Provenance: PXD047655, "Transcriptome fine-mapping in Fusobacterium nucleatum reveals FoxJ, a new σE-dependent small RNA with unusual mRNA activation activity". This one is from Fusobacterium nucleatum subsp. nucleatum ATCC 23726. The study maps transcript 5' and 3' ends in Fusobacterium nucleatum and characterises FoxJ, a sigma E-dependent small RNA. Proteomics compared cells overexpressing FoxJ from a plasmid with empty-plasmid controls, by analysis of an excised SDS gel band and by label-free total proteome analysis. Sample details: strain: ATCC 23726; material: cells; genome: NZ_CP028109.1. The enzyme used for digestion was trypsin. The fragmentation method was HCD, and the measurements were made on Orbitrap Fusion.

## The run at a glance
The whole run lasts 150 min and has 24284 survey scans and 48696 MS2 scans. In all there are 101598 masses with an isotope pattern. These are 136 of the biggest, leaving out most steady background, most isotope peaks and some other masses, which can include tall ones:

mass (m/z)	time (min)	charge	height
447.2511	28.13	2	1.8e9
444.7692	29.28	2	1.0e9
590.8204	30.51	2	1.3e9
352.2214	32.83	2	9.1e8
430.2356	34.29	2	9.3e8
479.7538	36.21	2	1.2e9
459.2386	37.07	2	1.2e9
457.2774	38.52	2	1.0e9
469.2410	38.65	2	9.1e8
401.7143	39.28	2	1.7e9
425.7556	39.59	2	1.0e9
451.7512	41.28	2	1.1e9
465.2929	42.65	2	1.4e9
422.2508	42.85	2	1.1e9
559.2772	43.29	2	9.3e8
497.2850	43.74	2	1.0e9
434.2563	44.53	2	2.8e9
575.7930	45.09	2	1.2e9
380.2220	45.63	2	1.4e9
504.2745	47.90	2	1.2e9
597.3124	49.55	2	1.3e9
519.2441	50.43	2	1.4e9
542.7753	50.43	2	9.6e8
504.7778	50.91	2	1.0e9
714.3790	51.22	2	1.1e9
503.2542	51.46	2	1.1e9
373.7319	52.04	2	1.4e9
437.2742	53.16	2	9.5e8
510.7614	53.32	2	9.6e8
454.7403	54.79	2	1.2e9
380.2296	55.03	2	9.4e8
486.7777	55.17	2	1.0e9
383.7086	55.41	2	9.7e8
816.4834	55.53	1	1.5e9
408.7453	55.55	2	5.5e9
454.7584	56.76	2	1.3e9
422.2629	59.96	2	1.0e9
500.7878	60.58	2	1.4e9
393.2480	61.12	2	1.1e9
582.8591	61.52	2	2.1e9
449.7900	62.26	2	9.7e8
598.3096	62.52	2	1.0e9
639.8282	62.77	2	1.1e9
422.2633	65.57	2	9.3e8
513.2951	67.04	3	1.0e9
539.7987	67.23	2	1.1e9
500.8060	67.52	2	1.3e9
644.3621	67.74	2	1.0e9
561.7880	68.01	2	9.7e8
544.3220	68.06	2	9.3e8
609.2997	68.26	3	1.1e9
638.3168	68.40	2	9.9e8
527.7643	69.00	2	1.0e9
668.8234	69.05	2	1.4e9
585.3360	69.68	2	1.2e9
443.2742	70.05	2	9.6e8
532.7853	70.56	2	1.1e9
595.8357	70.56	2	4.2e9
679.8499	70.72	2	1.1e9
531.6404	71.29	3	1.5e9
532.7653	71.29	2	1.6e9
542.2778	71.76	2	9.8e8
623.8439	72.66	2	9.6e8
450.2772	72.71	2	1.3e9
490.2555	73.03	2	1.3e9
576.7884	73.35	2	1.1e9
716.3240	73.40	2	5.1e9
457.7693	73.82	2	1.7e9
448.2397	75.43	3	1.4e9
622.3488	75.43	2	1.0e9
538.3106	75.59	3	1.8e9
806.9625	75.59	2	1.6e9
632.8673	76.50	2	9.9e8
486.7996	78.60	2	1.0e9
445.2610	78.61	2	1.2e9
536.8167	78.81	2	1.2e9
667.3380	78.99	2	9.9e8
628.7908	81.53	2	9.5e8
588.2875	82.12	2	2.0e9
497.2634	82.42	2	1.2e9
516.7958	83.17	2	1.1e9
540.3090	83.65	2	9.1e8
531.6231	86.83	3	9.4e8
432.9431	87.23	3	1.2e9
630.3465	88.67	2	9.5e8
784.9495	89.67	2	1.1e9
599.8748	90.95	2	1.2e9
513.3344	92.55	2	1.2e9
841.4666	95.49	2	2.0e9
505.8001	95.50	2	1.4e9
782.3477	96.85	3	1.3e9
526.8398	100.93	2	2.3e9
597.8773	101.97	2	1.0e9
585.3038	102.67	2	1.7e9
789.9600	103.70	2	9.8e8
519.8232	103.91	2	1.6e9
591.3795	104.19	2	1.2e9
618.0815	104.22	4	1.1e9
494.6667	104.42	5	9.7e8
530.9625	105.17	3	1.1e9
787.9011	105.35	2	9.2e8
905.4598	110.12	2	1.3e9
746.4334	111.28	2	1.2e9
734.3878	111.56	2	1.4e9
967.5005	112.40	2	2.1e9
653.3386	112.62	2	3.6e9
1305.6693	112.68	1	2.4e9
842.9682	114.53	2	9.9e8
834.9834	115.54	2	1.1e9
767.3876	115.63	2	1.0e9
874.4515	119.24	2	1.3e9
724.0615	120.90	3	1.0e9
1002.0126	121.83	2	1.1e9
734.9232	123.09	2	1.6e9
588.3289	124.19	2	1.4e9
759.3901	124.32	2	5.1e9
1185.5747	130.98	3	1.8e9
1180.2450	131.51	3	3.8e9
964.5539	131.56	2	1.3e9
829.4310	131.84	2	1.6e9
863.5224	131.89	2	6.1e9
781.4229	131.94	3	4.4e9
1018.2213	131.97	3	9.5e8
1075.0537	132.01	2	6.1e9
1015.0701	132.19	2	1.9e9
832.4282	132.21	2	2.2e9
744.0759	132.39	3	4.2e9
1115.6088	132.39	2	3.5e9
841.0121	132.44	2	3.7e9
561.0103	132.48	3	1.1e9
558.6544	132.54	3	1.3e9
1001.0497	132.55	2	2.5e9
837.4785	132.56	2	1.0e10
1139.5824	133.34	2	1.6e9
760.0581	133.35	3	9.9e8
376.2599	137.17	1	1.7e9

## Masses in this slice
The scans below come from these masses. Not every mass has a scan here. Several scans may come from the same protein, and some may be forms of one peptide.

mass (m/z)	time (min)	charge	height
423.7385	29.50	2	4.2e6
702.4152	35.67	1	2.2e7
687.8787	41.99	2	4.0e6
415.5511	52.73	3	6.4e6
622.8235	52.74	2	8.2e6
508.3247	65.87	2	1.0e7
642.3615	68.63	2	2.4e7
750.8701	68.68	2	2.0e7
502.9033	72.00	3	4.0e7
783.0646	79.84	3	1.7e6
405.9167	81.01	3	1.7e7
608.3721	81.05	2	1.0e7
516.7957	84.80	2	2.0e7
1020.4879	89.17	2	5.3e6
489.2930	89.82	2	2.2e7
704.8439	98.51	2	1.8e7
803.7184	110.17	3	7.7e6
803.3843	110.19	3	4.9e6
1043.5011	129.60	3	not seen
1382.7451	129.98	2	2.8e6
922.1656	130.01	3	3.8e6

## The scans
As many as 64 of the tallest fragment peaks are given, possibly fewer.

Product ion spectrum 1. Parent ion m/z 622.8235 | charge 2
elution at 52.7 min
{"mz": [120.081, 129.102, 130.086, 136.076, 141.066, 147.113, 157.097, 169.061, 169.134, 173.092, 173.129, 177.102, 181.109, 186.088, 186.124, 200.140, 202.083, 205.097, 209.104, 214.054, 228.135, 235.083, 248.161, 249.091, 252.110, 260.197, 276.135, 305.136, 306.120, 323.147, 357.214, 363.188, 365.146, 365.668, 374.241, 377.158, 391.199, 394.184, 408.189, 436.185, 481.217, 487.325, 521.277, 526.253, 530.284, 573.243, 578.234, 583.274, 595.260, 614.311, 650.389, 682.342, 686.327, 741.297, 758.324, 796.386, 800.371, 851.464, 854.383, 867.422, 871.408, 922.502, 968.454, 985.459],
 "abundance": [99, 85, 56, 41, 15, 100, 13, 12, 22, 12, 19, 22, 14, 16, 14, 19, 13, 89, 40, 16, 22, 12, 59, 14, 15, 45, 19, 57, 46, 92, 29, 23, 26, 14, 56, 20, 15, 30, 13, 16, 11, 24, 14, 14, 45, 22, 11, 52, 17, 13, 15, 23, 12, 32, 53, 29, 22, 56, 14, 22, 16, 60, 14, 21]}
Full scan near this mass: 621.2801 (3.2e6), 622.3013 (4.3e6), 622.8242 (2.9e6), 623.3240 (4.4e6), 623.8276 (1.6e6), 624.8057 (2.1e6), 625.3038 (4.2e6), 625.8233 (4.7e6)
Suggested sequence: ANHASNYLNLK - 0.99
Source protein: Radical SAM domain protein (HMPREF0397_0692, D5RBV7)
Annotated peaks: 147.11 [y1 +K], 260.20 [y2 +L], 374.24 [y3 +N], 487.33 [y4 +L], 650.39 [y5 +Y], 851.46 [y7 +SN], 922.50 [y8 +A], 530.28 [y9(2+) +H], 186.09 [b2 +AN], 323.15 [b3 +H], 394.18 [b4 +A], 481.22 [b5 +S], 595.26 [b6 +N], 758.32 [b7 +Y], 871.41 [b8 +L], 985.46 [b9 +N], 129.10 [y1-H2O], 130.09 [y1-NH3], 357.21 [y3-NH3], 521.28 [y9-H2O(2+)], 169.06 [b2-NH3], 305.14 [b3-H2O], 306.12 [b3-NH3], 377.16 [b4-NH3], 578.23 [b6-NH3], 741.30 [b7-NH3], 854.38 [b8-NH3], 614.31 [prec-NH3(2+)], 181.11 [int(HA-CO)], 200.14 [int(LN-CO)], 202.08 [int(SN)], 209.10 [int(HA)], 228.14 [int(LN)], 252.11 [int(NH)], 365.15 [int(SNY)], 391.20 [int(NYL)], 436.19 [int(ASNY)], 136.08 [Y immonium]
Likely co-fragmented peptide: FGATANVGYDTK, 2+, precursor 622.30. Ions: 205.10 [b2], 248.16 [y2], 276.14 [b3], 363.19 [y3], 526.25 [y4], 583.27 [y5], 682.34 [y6], 796.39 [y7], 867.42 [y8]

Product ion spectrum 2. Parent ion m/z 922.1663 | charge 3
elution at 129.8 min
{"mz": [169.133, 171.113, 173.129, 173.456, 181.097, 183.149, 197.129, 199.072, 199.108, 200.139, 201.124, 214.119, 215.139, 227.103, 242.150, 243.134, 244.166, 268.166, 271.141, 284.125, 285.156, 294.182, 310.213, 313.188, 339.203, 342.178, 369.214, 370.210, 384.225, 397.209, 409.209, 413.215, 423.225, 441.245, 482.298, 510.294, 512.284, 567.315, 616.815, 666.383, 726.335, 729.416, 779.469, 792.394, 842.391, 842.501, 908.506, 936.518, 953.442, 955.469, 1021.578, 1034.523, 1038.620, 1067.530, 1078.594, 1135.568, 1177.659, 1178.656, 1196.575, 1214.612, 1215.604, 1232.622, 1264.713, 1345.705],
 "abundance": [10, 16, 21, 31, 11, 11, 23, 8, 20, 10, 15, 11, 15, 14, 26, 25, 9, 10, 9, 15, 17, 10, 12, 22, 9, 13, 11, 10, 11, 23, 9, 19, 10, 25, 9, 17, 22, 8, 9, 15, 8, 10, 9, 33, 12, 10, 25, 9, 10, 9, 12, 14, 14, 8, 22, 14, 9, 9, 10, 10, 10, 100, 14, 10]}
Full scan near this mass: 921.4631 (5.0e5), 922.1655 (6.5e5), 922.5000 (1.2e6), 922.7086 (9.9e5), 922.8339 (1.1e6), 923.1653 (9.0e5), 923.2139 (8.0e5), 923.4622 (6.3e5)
Suggested sequence: AAVAAGAPEGLIGVIEIPTIEGTNELMK - 0.90
Source protein: Acetaldehyde dehydrogenase (Acetylating) (HMPREF0397_1819, D5RF33)
Annotated peaks: 792.39 [y7], 1034.52 [y9 +IE], 1135.57 [y10 +T], 1232.62 [y11 +P], 616.82 [y11(2+)], 1345.71 [y12 +I], 242.15 [b3 +AAV], 313.19 [b4 +A], 384.23 [b5 +A], 441.25 [b6 +G], 512.28 [b7 +A], 1021.58 [b12], 1078.59 [b13 +G], 1177.66 [b14 +V], 1214.61 [y11-H2O], 1215.60 [y11-NH3], 271.14 [int(AAGA)], 284.13 [int(PEG)], 397.21 [int(PEGL)], 510.29 [int(PEGLI)], 567.32 [int(PEGLIG)], 1178.66 [b14 13C]

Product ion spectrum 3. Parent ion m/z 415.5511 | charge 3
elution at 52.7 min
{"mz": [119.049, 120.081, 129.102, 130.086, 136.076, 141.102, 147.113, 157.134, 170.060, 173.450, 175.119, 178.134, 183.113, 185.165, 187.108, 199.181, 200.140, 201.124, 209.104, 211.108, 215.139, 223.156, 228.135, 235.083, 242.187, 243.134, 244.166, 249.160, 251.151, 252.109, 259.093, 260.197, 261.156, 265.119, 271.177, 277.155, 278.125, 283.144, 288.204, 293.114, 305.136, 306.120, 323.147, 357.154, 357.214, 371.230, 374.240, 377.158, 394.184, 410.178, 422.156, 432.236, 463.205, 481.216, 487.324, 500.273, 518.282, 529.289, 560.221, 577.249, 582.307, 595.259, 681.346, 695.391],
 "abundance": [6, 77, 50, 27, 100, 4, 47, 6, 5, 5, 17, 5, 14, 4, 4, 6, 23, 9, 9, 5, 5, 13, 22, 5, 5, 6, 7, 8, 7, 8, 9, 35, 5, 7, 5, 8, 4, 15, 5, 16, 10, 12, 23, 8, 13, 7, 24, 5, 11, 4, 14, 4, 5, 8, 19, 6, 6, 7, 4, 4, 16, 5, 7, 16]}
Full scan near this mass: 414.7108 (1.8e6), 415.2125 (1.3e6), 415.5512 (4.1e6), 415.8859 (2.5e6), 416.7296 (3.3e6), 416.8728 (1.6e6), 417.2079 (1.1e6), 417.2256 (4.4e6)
The same neutral mass as scan 1, at another charge and at about the same time. Shared peaks include scan 1's b3, b4, b5, b6, y1, y2, y3 and y4.
Suggested sequence: ANHASNYLNLK - 0.99
Source protein: Radical SAM domain protein (HMPREF0397_0692, D5RBV7)
Annotated peaks: 147.11 [y1 +K], 260.20 [y2 +L], 374.24 [y3 +N], 487.32 [y4 +L], 244.17 [y4(2+)], 323.15 [b3 +ANH], 394.18 [b4 +A], 481.22 [b5 +S], 595.26 [b6 +N], 129.10 [y1-H2O], 130.09 [y1-NH3], 242.19 [y2-H2O], 357.21 [y3-NH3], 305.14 [b3-H2O], 306.12 [b3-NH3], 377.16 [b4-NH3], 463.21 [b5-H2O], 577.25 [b6-H2O], 200.14 [int(LN-CO)], 209.10 [int(HA)], 228.14 [int(LN)], 249.16 [int(YL-CO)], 252.11 [int(NH)], 277.16 [int(YL)], 410.18 [int(NHAS)], 136.08 [Y immonium]

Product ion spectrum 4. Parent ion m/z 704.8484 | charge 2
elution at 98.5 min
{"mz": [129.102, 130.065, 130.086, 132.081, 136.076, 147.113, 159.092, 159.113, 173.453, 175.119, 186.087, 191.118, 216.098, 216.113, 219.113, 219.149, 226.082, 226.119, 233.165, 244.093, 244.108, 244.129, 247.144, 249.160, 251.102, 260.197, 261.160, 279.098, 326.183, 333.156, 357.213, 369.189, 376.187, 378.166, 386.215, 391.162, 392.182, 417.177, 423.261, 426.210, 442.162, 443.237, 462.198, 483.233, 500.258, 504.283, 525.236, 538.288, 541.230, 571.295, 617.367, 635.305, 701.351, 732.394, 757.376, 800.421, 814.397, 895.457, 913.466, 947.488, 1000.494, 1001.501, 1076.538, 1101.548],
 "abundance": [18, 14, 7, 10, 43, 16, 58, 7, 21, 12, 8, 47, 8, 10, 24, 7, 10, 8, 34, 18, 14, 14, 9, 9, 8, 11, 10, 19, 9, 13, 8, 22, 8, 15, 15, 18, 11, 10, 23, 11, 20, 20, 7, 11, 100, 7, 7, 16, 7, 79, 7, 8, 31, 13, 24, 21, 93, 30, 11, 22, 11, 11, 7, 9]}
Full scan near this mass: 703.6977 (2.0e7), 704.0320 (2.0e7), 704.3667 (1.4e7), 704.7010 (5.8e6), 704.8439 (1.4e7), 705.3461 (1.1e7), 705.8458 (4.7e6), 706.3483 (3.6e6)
Suggested sequence: FANEFVYDYIK - 0.90
Source protein: Acetaldehyde dehydrogenase (Acetylating) (HMPREF0397_1819, D5RF33)
Annotated peaks: 147.11 [y1 +K], 260.20 [y2 +I], 423.26 [y3 +Y], 538.29 [y4 +D], 701.35 [y5 +Y], 800.42 [y6 +V], 947.49 [y7 +F], 1076.54 [y8 +E], 219.11 [b2 +FA], 333.16 [b3 +N], 462.20 [b4 +E], 129.10 [y1-H2O], 130.09 [y1-NH3], 191.12 [a2], 378.17 [int(VYD)], 391.16 [int(NEF)], 392.18 [int(DYI)], 442.16 [int(YDY)], 525.24 [int(FVYD)], 541.23 [int(VYDY)], 136.08 [Y immonium]
Likely co-fragmented peptide: FIDKIDYITSVGWAGGPGGR, 3+, precursor 703.70. Ions: 175.12 [y1], 261.16 [b2], 376.19 [b3], 386.22 [y4], 443.24 [y5], 500.26 [y6], 504.28 [b4], 571.30 [y7], 617.37 [b5], 732.39 [b6], 757.38 [y8], 814.40 [y9], 895.46 [b7], 913.47 [y10], 1000.49 [y11], 1101.55 [y12]

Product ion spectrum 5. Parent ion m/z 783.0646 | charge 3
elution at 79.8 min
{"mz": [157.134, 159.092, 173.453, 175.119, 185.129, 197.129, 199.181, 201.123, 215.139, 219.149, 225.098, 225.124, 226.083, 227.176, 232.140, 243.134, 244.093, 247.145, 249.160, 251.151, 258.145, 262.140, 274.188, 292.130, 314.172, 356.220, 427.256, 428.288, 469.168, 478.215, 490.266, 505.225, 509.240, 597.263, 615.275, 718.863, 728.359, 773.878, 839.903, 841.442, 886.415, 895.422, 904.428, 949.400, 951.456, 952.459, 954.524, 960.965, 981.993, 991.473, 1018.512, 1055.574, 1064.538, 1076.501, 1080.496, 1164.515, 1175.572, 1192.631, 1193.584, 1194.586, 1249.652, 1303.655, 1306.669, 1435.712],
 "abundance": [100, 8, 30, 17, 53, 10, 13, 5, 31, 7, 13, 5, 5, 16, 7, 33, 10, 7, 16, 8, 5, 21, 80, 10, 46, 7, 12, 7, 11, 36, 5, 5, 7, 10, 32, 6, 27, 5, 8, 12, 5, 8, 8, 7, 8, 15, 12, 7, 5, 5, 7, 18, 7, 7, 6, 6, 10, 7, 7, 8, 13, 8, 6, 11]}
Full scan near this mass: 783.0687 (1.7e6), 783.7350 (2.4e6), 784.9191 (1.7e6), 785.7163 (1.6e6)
Suggested sequence: AIELLENEGEGHTLIIHSEDK - 0.99
Source protein: Acetaldehyde dehydrogenase (Acetylating) (HMPREF0397_1819, D5RF33)
Annotated peaks: 262.14 [y2 +DK], 478.22 [y4 +SE], 615.28 [y5 +H], 728.36 [y6 +I], 841.44 [y7 +I], 954.52 [y8 +L], 1055.57 [y9 +T], 1192.63 [y10 +H], 1249.65 [y11 +G], 1435.71 [y13 +GE], 839.90 [y15(2+) +NE], 904.43 [y16(2+) +E], 960.97 [y17(2+) +L], 185.13 [b2 +AI], 314.17 [b3 +E], 427.26 [b4 +L], 597.26 [y5-H2O], 773.88 [y14-H2O(2+)], 895.42 [y16-H2O(2+)], 952.46 [b9-NH3], 157.13 [a2], 197.13 [int(TL-H2O)], 199.18 [int(LL-CO)], 215.14 [int(TL)], 225.10 [int(HS)], 225.12 [int(IE-H2O)], 226.08 [int(EN-H2O)], 227.18 [int(LL)], 243.13 [int(IE)], 244.09 [int(EN)], 251.15 [int(IH)], 356.22 [int(IEL)], 469.17 [int(HSED)]

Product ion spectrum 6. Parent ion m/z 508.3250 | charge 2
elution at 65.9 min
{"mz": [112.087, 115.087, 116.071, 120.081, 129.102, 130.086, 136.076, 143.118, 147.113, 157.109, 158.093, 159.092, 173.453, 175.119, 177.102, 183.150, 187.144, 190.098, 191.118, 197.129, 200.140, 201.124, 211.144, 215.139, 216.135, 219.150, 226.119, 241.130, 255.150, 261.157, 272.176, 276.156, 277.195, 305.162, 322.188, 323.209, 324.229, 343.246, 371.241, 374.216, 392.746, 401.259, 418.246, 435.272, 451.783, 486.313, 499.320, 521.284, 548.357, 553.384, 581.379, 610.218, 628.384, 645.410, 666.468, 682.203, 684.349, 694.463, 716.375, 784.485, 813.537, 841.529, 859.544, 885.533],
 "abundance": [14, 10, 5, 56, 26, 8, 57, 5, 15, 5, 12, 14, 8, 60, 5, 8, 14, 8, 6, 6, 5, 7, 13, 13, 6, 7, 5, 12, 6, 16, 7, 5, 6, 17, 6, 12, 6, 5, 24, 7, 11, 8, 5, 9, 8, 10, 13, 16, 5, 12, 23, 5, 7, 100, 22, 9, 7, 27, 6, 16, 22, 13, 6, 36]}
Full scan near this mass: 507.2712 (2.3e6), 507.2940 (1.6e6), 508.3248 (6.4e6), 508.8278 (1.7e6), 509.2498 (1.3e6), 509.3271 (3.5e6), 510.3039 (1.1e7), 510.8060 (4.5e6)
Suggested sequence: ITRPIIFR - 0.99
Source protein: Radical SAM domain protein (HMPREF0397_0692, D5RBV7)
Annotated peaks: 175.12 [y1 +R], 322.19 [y2 +F], 435.27 [y3 +I], 548.36 [y4 +I], 645.41 [y5 +P], 323.21 [y5(2+)], 401.26 [y6(2+) +R], 451.78 [y7(2+) +T], 215.14 [b2 +IT], 371.24 [b3 +R], 581.38 [b5 +PI], 694.46 [b6 +I], 841.53 [b7 +F], 157.11 [y1-H2O], 158.09 [y1-NH3], 305.16 [y2-NH3], 418.25 [y3-NH3], 628.38 [y5-NH3], 784.49 [y6-NH3], 392.75 [y6-NH3(2+)], 885.53 [y7-NH3], 197.13 [b2-H2O], 187.14 [a2], 343.25 [a3], 553.38 [a5], 666.47 [a6], 813.54 [a7], 499.32 [prec-H2O(2+)], 183.15 [int(PI-CO)], 211.14 [int(PI)], 324.23 [int(PII)], 112.09 [R-NH3 immonium], 120.08 [F immonium]

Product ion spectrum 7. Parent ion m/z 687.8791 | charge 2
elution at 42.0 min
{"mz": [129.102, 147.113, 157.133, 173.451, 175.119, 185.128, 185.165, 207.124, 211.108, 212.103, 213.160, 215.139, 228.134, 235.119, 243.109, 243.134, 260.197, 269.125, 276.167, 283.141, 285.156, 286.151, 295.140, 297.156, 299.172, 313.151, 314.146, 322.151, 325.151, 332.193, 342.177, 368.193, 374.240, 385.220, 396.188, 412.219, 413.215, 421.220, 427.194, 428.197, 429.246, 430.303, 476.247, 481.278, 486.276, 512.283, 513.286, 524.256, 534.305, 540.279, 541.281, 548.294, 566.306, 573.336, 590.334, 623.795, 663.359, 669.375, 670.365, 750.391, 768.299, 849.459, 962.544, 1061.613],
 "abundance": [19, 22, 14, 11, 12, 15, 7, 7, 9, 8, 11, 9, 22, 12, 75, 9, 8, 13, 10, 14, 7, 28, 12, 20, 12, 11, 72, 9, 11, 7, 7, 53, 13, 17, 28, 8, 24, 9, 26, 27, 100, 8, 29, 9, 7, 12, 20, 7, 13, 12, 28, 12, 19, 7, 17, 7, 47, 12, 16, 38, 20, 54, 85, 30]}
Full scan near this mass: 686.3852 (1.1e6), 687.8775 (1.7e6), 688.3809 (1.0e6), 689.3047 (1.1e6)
Suggested sequence: AGNAVIVSPHPNAK - 0.99
Source protein: Acetaldehyde dehydrogenase (Acetylating) (HMPREF0397_1819, D5RF33)
Annotated peaks: 147.11 [y1 +K], 332.19 [y3 +NA], 429.25 [y4 +P], 566.31 [y5 +H], 663.36 [y6 +P], 750.39 [y7 +S], 849.46 [y8 +V], 962.54 [y9 +I], 1061.61 [y10 +V], 243.11 [b3 +AGN], 314.15 [b4 +A], 413.22 [b5 +V], 129.10 [y1-H2O], 412.22 [y4-NH3], 396.19 [b5-NH3], 513.29 [b11-H2O(2+)], 286.15 [a4], 385.22 [a5], 185.17 [int(VI-CO)], 207.12 [int(PH-CO)], 212.10 [int(PN)], 213.16 [int(VI)], 235.12 [int(PH)], 283.14 [int(PNA)], 285.16 [int(NAV)], 322.15 [int(SPH)], 342.18 [int(GNAV)], 421.22 [int(VSPH)]

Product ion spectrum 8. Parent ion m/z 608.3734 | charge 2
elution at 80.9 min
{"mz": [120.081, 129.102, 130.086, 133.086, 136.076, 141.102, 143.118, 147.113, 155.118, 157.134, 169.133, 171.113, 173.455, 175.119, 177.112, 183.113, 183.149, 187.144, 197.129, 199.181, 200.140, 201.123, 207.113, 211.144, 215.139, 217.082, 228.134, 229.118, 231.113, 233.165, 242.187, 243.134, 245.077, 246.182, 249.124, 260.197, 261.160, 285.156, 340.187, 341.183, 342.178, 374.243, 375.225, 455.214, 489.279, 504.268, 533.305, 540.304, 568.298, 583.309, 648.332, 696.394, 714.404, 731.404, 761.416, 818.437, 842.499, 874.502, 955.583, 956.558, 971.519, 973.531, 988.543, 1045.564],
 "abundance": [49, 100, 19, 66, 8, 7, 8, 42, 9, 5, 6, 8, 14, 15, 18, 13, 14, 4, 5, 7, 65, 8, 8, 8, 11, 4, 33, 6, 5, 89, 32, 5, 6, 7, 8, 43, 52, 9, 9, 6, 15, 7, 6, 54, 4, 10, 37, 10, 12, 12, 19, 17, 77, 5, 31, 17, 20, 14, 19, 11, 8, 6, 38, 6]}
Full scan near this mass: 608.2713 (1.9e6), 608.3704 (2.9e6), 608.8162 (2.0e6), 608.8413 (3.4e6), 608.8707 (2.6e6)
Suggested sequence: FIIKPIEDIK - 0.99
Source protein: Radical SAM domain protein (HMPREF0397_0692, D5RBV7)
Annotated peaks: 147.11 [y1 +K], 260.20 [y2 +I], 375.23 [y3 +D], 504.27 [y4 +E], 714.40 [y6 +PI], 842.50 [y7 +K], 955.58 [y8 +I], 261.16 [b2 +FI], 374.24 [b3 +I], 129.10 [y1-H2O], 130.09 [y1-NH3], 242.19 [y2-H2O], 696.39 [y6-H2O], 233.17 [a2], 340.19 [int(PIE)], 455.21 [int(PIED)], 568.30 [int(PIEDI)], 120.08 [F immonium]

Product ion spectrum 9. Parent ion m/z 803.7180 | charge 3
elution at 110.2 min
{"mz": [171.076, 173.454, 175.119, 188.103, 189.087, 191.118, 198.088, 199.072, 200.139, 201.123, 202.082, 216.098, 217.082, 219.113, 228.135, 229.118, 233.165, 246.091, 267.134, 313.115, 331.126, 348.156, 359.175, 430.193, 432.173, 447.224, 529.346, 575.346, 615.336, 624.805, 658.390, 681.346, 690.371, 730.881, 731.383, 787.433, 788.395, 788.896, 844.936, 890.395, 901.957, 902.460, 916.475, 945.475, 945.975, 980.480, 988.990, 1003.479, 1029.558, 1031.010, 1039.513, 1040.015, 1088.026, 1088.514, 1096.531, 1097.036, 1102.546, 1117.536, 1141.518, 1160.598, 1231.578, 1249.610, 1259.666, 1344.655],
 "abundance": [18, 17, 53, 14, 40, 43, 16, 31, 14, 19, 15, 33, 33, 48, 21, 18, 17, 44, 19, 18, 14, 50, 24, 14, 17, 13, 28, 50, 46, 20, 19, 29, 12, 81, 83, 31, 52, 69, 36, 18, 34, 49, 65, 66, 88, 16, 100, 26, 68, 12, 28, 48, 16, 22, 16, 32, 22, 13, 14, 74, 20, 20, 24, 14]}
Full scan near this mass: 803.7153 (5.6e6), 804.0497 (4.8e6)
Suggested sequence: DTNTSSNLDVINSEVEDMIRR selected as M+1 - 0.99
Source protein: Acetaldehyde dehydrogenase (Acetylating) (HMPREF0397_1819, D5RF33)
Annotated peaks: 175.12 [y1 +R], 575.35 [y4 +MIR], 690.37 [y5 +D], 624.81 [y10(2+)], 681.35 [y11(2+) +I], 730.88 [y12(2+) +V], 788.40 [y13(2+) +D], 844.94 [y14(2+) +L], 901.96 [y15(2+) +N], 945.48 [y16(2+) +S], 988.99 [y17(2+) +S], 1039.51 [y18(2+) +T], 1096.53 [y19(2+) +N], 217.08 [b2 +DT], 331.13 [b3 +N], 432.17 [b4 +T], 1231.58 [y10-NH3], 1344.66 [y11-NH3], 980.48 [y17-NH3(2+)], 1031.01 [y18-NH3(2+)], 1088.03 [y19-NH3(2+)], 199.07 [b2-H2O], 313.12 [b3-H2O], 189.09 [a2], 430.19 [int(SNLD)], 731.38 [y12(2+) 13C], 788.90 [y13(2+) 13C], 902.46 [y15(2+) 13C], 945.98 [y16(2+) 13C], 1040.02 [y18(2+) 13C], 1097.04 [y19(2+) 13C]

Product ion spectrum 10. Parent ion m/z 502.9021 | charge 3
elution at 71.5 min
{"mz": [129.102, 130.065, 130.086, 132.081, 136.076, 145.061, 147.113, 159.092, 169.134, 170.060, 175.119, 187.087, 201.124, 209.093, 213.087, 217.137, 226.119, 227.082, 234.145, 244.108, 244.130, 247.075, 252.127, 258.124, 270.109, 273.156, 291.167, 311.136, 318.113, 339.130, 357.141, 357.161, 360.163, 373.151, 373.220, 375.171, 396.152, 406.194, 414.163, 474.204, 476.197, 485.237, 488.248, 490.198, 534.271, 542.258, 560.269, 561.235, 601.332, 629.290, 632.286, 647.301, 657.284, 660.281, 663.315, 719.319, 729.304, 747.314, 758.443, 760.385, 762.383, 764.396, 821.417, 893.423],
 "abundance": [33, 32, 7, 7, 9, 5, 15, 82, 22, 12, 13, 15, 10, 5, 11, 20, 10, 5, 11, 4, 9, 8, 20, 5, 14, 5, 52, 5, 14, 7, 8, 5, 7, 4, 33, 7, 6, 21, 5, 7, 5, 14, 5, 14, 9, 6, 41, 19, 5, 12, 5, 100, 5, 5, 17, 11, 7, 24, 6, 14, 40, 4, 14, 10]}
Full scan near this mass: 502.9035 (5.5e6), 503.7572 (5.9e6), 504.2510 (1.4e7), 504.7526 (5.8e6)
Suggested sequence: no peptide assigned

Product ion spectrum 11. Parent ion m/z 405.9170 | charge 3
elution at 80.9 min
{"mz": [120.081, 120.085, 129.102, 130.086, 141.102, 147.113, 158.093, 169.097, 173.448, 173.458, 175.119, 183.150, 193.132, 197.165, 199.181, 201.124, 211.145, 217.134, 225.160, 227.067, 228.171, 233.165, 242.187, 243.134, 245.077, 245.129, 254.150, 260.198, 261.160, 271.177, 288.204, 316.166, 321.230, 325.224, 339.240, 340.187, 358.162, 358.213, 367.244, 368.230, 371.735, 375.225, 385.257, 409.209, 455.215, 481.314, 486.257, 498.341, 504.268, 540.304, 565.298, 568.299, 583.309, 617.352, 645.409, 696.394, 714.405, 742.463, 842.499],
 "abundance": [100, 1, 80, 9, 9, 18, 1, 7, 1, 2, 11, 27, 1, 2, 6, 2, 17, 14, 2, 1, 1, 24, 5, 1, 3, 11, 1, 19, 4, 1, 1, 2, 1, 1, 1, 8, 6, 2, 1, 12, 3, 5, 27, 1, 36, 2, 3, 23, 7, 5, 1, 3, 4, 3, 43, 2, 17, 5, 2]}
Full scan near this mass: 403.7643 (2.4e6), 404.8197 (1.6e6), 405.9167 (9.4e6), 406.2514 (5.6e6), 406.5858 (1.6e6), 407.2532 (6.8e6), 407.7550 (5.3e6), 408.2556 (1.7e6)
Same neutral mass as scan 8, at another charge and at about the same time. The peaks in common include that scan's b2, y1, y2, y3, y4, y6 and y7.
Suggested sequence: FIIKPIEDIK - 0.99
Source protein: Radical SAM domain protein (HMPREF0397_0692, D5RBV7)
Annotated peaks: 147.11 [y1 +K], 260.20 [y2 +I], 375.23 [y3 +D], 504.27 [y4 +E], 617.35 [y5 +I], 714.41 [y6 +P], 842.50 [y7 +K], 261.16 [b2 +FI], 129.10 [y1-H2O], 130.09 [y1-NH3], 242.19 [y2-H2O], 486.26 [y4-H2O], 696.39 [y6-H2O], 233.17 [a2], 339.24 [int(IKP)], 340.19 [int(PIE)], 358.16 [int(IED)], 455.22 [int(PIED)], 568.30 [int(PIEDI)], 120.08 [F immonium]

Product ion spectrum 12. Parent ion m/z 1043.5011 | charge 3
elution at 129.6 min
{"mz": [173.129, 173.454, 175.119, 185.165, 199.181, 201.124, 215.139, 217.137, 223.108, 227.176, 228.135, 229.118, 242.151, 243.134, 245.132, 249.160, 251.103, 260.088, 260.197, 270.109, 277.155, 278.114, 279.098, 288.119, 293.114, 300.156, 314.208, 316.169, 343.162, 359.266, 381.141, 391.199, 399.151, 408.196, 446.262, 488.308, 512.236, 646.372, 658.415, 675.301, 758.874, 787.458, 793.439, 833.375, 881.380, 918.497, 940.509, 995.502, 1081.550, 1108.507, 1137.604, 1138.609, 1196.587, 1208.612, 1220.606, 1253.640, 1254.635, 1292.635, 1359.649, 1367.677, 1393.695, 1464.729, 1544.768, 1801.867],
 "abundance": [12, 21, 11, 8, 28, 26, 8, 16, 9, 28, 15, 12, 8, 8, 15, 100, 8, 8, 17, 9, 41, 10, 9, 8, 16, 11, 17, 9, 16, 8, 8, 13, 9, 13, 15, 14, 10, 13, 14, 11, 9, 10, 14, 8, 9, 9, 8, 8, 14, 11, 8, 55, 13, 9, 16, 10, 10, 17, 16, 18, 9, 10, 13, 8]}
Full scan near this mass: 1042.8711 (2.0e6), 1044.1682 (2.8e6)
Suggested sequence: LYEGTELYNLMQEGKYDYMEGIEVLK - 0.90
Source protein: Radical SAM domain protein (HMPREF0397_0692, D5RBV7)
Annotated peaks: 260.20 [y2 +LK], 359.27 [y3 +V], 488.31 [y4 +E], 658.42 [y6 +GI], 787.46 [y7 +E], 918.50 [y8 +M], 1359.65 [y11 +YDY], 1544.77 [y13 +GK], 1801.87 [y15 +QE], 277.16 [b2 +LY], 1196.59 [b10], 675.30 [b6-H2O], 249.16 [a2], 270.11 [int(EGT-H2O)], 288.12 [int(EGT)], 300.16 [int(EGI)], 391.20 [int(LYN)]

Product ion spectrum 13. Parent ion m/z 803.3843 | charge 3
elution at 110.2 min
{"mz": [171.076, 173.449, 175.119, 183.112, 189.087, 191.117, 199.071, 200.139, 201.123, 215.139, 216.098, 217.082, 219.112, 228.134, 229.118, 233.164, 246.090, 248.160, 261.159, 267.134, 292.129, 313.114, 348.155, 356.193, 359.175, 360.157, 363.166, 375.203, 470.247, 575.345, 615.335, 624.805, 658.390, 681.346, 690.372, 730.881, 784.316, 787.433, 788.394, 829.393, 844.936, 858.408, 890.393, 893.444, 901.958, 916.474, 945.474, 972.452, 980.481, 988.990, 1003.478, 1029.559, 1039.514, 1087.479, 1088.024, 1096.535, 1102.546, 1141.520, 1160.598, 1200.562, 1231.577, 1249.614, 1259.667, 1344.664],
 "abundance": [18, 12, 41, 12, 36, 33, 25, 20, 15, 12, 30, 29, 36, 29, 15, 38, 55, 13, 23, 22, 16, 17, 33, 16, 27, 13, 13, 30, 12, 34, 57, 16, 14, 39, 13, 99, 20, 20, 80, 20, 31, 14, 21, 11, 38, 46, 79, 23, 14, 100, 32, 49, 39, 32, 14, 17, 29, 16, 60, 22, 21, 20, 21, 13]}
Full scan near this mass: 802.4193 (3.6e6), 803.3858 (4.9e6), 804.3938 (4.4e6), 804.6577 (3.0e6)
Suggested sequence: DTNTSSNLDVINSEVEDMIRR - 0.99
Source protein: Acetaldehyde dehydrogenase (Acetylating) (HMPREF0397_1819, D5RF33)
Annotated peaks: 175.12 [y1 +R], 575.35 [y4 +MIR], 690.37 [y5 +D], 624.81 [y10(2+)], 681.35 [y11(2+) +I], 730.88 [y12(2+) +V], 788.39 [y13(2+) +D], 844.94 [y14(2+) +L], 901.96 [y15(2+) +N], 945.47 [y16(2+) +S], 988.99 [y17(2+) +S], 1039.51 [y18(2+) +T], 1096.54 [y19(2+) +N], 217.08 [b2 +DT], 1231.58 [y10-NH3], 1344.66 [y11-NH3], 893.44 [y15-NH3(2+)], 980.48 [y17-NH3(2+)], 1088.02 [y19-NH3(2+)], 199.07 [b2-H2O], 313.11 [b3-H2O], 189.09 [a2], 200.14 [int(NL-CO)], 201.12 [int(LD-CO)], 216.10 [int(TN)], 228.13 [int(NL)], 229.12 [int(LD)], 360.16 [int(DMI)]

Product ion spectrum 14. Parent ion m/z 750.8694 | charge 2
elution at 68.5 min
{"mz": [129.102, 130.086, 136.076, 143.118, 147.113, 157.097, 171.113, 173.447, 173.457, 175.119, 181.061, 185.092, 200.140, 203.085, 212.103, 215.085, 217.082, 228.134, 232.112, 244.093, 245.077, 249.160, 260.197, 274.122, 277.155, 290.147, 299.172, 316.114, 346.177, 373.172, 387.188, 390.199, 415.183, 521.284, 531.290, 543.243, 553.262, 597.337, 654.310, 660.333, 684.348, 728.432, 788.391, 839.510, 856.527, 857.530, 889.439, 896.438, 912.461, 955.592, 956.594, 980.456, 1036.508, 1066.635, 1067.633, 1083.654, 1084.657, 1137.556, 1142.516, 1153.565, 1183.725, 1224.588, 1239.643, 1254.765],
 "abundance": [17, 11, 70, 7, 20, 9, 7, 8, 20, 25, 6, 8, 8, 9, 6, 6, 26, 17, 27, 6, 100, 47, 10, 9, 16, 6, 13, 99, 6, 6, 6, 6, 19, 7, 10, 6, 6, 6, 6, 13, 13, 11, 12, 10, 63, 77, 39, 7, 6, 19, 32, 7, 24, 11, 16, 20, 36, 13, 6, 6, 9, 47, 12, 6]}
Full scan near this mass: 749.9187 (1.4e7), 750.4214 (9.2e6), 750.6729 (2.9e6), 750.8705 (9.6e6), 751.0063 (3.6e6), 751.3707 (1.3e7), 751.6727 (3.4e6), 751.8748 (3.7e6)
Suggested sequence: LYSTFTQEQIDR - 0.99
Source protein: Acetaldehyde dehydrogenase (Acetylating) (HMPREF0397_1819, D5RF33)
Annotated peaks: 175.12 [y1 +R], 290.15 [y2 +D], 531.29 [y4 +QI], 660.33 [y5 +E], 788.39 [y6 +Q], 889.44 [y7 +T], 1036.51 [y8 +F], 1137.56 [y9 +T], 1224.59 [y10 +S], 277.16 [b2 +LY], 346.18 [b3-H2O], 249.16 [a2], 136.08 [Y immonium]

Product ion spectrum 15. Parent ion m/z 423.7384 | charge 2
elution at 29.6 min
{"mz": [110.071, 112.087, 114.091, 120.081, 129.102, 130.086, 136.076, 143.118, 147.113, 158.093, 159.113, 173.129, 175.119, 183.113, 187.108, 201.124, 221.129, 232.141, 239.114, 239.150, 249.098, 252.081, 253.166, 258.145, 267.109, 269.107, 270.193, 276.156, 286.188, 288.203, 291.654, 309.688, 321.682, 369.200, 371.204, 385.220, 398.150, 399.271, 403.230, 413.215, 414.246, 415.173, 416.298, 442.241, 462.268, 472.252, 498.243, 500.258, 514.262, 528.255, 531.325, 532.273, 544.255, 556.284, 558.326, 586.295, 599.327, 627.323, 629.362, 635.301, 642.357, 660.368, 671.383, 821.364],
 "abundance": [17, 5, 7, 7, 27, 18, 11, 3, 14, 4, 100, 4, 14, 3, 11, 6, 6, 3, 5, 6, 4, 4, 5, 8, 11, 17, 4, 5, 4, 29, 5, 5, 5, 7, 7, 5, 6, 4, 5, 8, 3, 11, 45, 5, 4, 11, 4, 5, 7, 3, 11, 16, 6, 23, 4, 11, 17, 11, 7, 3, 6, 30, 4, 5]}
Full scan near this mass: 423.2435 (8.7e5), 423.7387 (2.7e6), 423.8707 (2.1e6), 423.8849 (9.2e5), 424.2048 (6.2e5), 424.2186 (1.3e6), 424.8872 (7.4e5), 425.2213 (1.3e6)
Suggested sequence: SVEDLRK - 0.90
Source protein: a variant or close relative of Radical SAM domain protein (HMPREF0397_0692, D5RBV7)
Annotated peaks: 147.11 [y1 +K], 416.30 [y3 +LR], 531.33 [y4 +D], 660.37 [y5 +E], 187.11 [b2 +SV], 129.10 [y1-H2O], 130.09 [y1-NH3], 286.19 [y2-NH3], 399.27 [y3-NH3], 642.36 [y5-H2O], 321.68 [y5-H2O(2+)], 159.11 [a2], 385.22 [int(DLR)], 514.26 [int(EDLR)], 112.09 [R-NH3 immonium]
Likely co-fragmented peptide: VTTFGEHEHGR, 3+, precursor 423.87. Ions: 175.12 [y1], 201.12 [b2], 232.14 [y2], 369.20 [y3], 498.24 [y4], 635.30 [b6], 821.36 [y7]

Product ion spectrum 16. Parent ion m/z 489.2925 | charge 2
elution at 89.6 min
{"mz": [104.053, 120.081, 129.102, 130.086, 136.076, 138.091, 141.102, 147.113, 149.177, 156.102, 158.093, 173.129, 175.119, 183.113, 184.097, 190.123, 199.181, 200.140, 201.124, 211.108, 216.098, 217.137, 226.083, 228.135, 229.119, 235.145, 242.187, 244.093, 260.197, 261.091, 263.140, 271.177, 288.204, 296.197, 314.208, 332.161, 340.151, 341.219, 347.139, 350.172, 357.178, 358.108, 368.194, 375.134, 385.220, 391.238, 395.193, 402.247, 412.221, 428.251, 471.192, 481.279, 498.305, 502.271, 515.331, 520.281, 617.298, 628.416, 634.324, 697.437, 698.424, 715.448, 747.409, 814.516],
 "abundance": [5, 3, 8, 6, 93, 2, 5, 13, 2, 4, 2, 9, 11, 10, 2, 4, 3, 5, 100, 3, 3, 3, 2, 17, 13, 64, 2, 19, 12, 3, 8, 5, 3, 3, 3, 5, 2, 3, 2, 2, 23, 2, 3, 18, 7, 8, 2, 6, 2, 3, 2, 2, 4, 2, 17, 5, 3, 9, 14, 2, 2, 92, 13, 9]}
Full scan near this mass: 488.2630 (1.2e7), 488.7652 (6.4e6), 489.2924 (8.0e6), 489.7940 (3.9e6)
Suggested sequence: YVSILNLR - 0.99
Source protein: Radical SAM domain protein (HMPREF0397_0692, D5RBV7)
Annotated peaks: 175.12 [y1 +R], 288.20 [y2 +L], 402.25 [y3 +N], 515.33 [y4 +L], 628.42 [y5 +I], 715.45 [y6 +S], 814.52 [y7 +V], 263.14 [b2 +YV], 350.17 [b3 +S], 158.09 [y1-NH3], 271.18 [y2-NH3], 385.22 [y3-NH3], 498.31 [y4-NH3], 697.44 [y6-H2O], 698.42 [y6-NH3], 332.16 [b3-H2O], 235.15 [a2], 173.13 [int(SI-CO)], 183.11 [int(SI-H2O)], 200.14 [int(LN-CO)], 201.12 [int(SI)], 228.14 [int(LN)], 296.20 [int(SIL-H2O)], 314.21 [int(SIL)], 341.22 [int(ILN)], 428.25 [int(SILN)], 136.08 [Y immonium]

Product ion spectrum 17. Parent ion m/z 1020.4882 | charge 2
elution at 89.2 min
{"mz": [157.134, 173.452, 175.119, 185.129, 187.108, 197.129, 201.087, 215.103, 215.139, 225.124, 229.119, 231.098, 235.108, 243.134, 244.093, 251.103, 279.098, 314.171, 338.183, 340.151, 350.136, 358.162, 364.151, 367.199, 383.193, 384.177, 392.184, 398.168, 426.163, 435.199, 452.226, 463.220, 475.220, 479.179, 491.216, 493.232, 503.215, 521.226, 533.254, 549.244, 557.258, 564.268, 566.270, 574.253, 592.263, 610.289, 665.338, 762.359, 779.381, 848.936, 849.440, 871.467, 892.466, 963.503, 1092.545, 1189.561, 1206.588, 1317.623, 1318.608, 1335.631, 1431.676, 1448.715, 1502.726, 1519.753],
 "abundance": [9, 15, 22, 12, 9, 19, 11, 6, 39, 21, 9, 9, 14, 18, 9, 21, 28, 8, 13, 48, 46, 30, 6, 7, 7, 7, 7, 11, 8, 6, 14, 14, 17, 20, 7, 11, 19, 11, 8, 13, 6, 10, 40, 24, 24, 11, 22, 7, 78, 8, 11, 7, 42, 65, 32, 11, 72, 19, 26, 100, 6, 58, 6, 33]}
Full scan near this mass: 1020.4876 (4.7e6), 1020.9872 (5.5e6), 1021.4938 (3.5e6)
Suggested sequence: EIDYAIENEAINVNNYR - 0.99
Source protein: Radical SAM domain protein (HMPREF0397_0692, D5RBV7)
Annotated peaks: 175.12 [y1 +R], 338.18 [y2 +Y], 452.23 [y3 +N], 566.27 [y4 +N], 665.34 [y5 +V], 779.38 [y6 +N], 892.47 [y7 +I], 963.50 [y8 +A], 1092.55 [y9 +E], 1206.59 [y10 +N], 1335.63 [y11 +E], 1448.72 [y12 +I], 1519.75 [y13 +A], 243.13 [b2 +EI], 358.16 [b3 +D], 521.23 [b4 +Y], 592.26 [b5 +A], 435.20 [y3-NH3], 549.24 [y4-NH3], 762.36 [y6-NH3], 1189.56 [y10-NH3], 1317.62 [y11-H2O], 1318.61 [y11-NH3], 1502.73 [y13-NH3], 225.12 [b2-H2O], 340.15 [b3-H2O], 503.22 [b4-H2O], 574.25 [b5-H2O], 215.14 [a2], 493.23 [a4], 564.27 [a5], 157.13 [int(AI-CO)], 185.13 [int(AI)], 201.09 [int(EA)], 229.12 [int(ID)], 235.11 [int(YA)], 244.09 [int(EN)], 251.10 [int(DY-CO)], 279.10 [int(DY)], 314.17 [int(AIE)], 350.14 [int(DYA)], 392.18 [int(IDY)], 463.22 [int(IDYA)]

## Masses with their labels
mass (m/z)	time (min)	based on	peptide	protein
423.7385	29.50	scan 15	SVEDLRK	a variant or close relative of Radical SAM domain protein (D5RBV7)
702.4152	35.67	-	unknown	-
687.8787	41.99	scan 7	AGNAVIVSPHPNAK	Acetaldehyde dehydrogenase (Acetylating) (D5RF33)
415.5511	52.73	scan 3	ANHASNYLNLK	Radical SAM domain protein (D5RBV7)
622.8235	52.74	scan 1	ANHASNYLNLK	Radical SAM domain protein (D5RBV7)
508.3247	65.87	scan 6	ITRPIIFR	Radical SAM domain protein (D5RBV7)
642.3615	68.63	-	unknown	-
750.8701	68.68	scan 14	LYSTFTQEQIDR	Acetaldehyde dehydrogenase (Acetylating) (D5RF33)
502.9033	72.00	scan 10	unknown	-
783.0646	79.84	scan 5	AIELLENEGEGHTLIIHSEDK	Acetaldehyde dehydrogenase (Acetylating) (D5RF33)
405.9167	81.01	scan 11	FIIKPIEDIK	Radical SAM domain protein (D5RBV7)
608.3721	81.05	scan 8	FIIKPIEDIK	Radical SAM domain protein (D5RBV7)
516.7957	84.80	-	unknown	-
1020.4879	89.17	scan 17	EIDYAIENEAINVNNYR	Radical SAM domain protein (D5RBV7)
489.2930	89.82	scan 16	YVSILNLR	Radical SAM domain protein (D5RBV7)
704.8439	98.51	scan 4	FANEFVYDYIK	Acetaldehyde dehydrogenase (Acetylating) (D5RF33)
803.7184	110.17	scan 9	DTNTSSNLDVINSEVEDMIRR selected as M+1	Acetaldehyde dehydrogenase (Acetylating) (D5RF33)
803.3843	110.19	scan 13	DTNTSSNLDVINSEVEDMIRR	Acetaldehyde dehydrogenase (Acetylating) (D5RF33)
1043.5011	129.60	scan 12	LYEGTELYNLMQEGKYDYMEGIEVLK	Radical SAM domain protein (D5RBV7)
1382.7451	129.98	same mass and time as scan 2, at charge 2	AAVAAGAPEGLIGVIEIPTIEGTNELMK	Acetaldehyde dehydrogenase (Acetylating) (D5RF33)
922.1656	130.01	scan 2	AAVAAGAPEGLIGVIEIPTIEGTNELMK	Acetaldehyde dehydrogenase (Acetylating) (D5RF33)

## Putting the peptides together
- Scans 1, 3, 6, 8, 11, 12, 15, 16 and 17: 7 peptides of Radical SAM domain protein (HMPREF0397_0692, D5RBV7) or of its close relatives.
- Scans 2, 4, 5, 7, 9, 13 and 14: 6 peptides of Acetaldehyde dehydrogenase (Acetylating) (HMPREF0397_1819, D5RF33). These scans cover residues 24-35, 73-83, 130-143, 156-183, 357-377 and 453-473 of its 480 residues.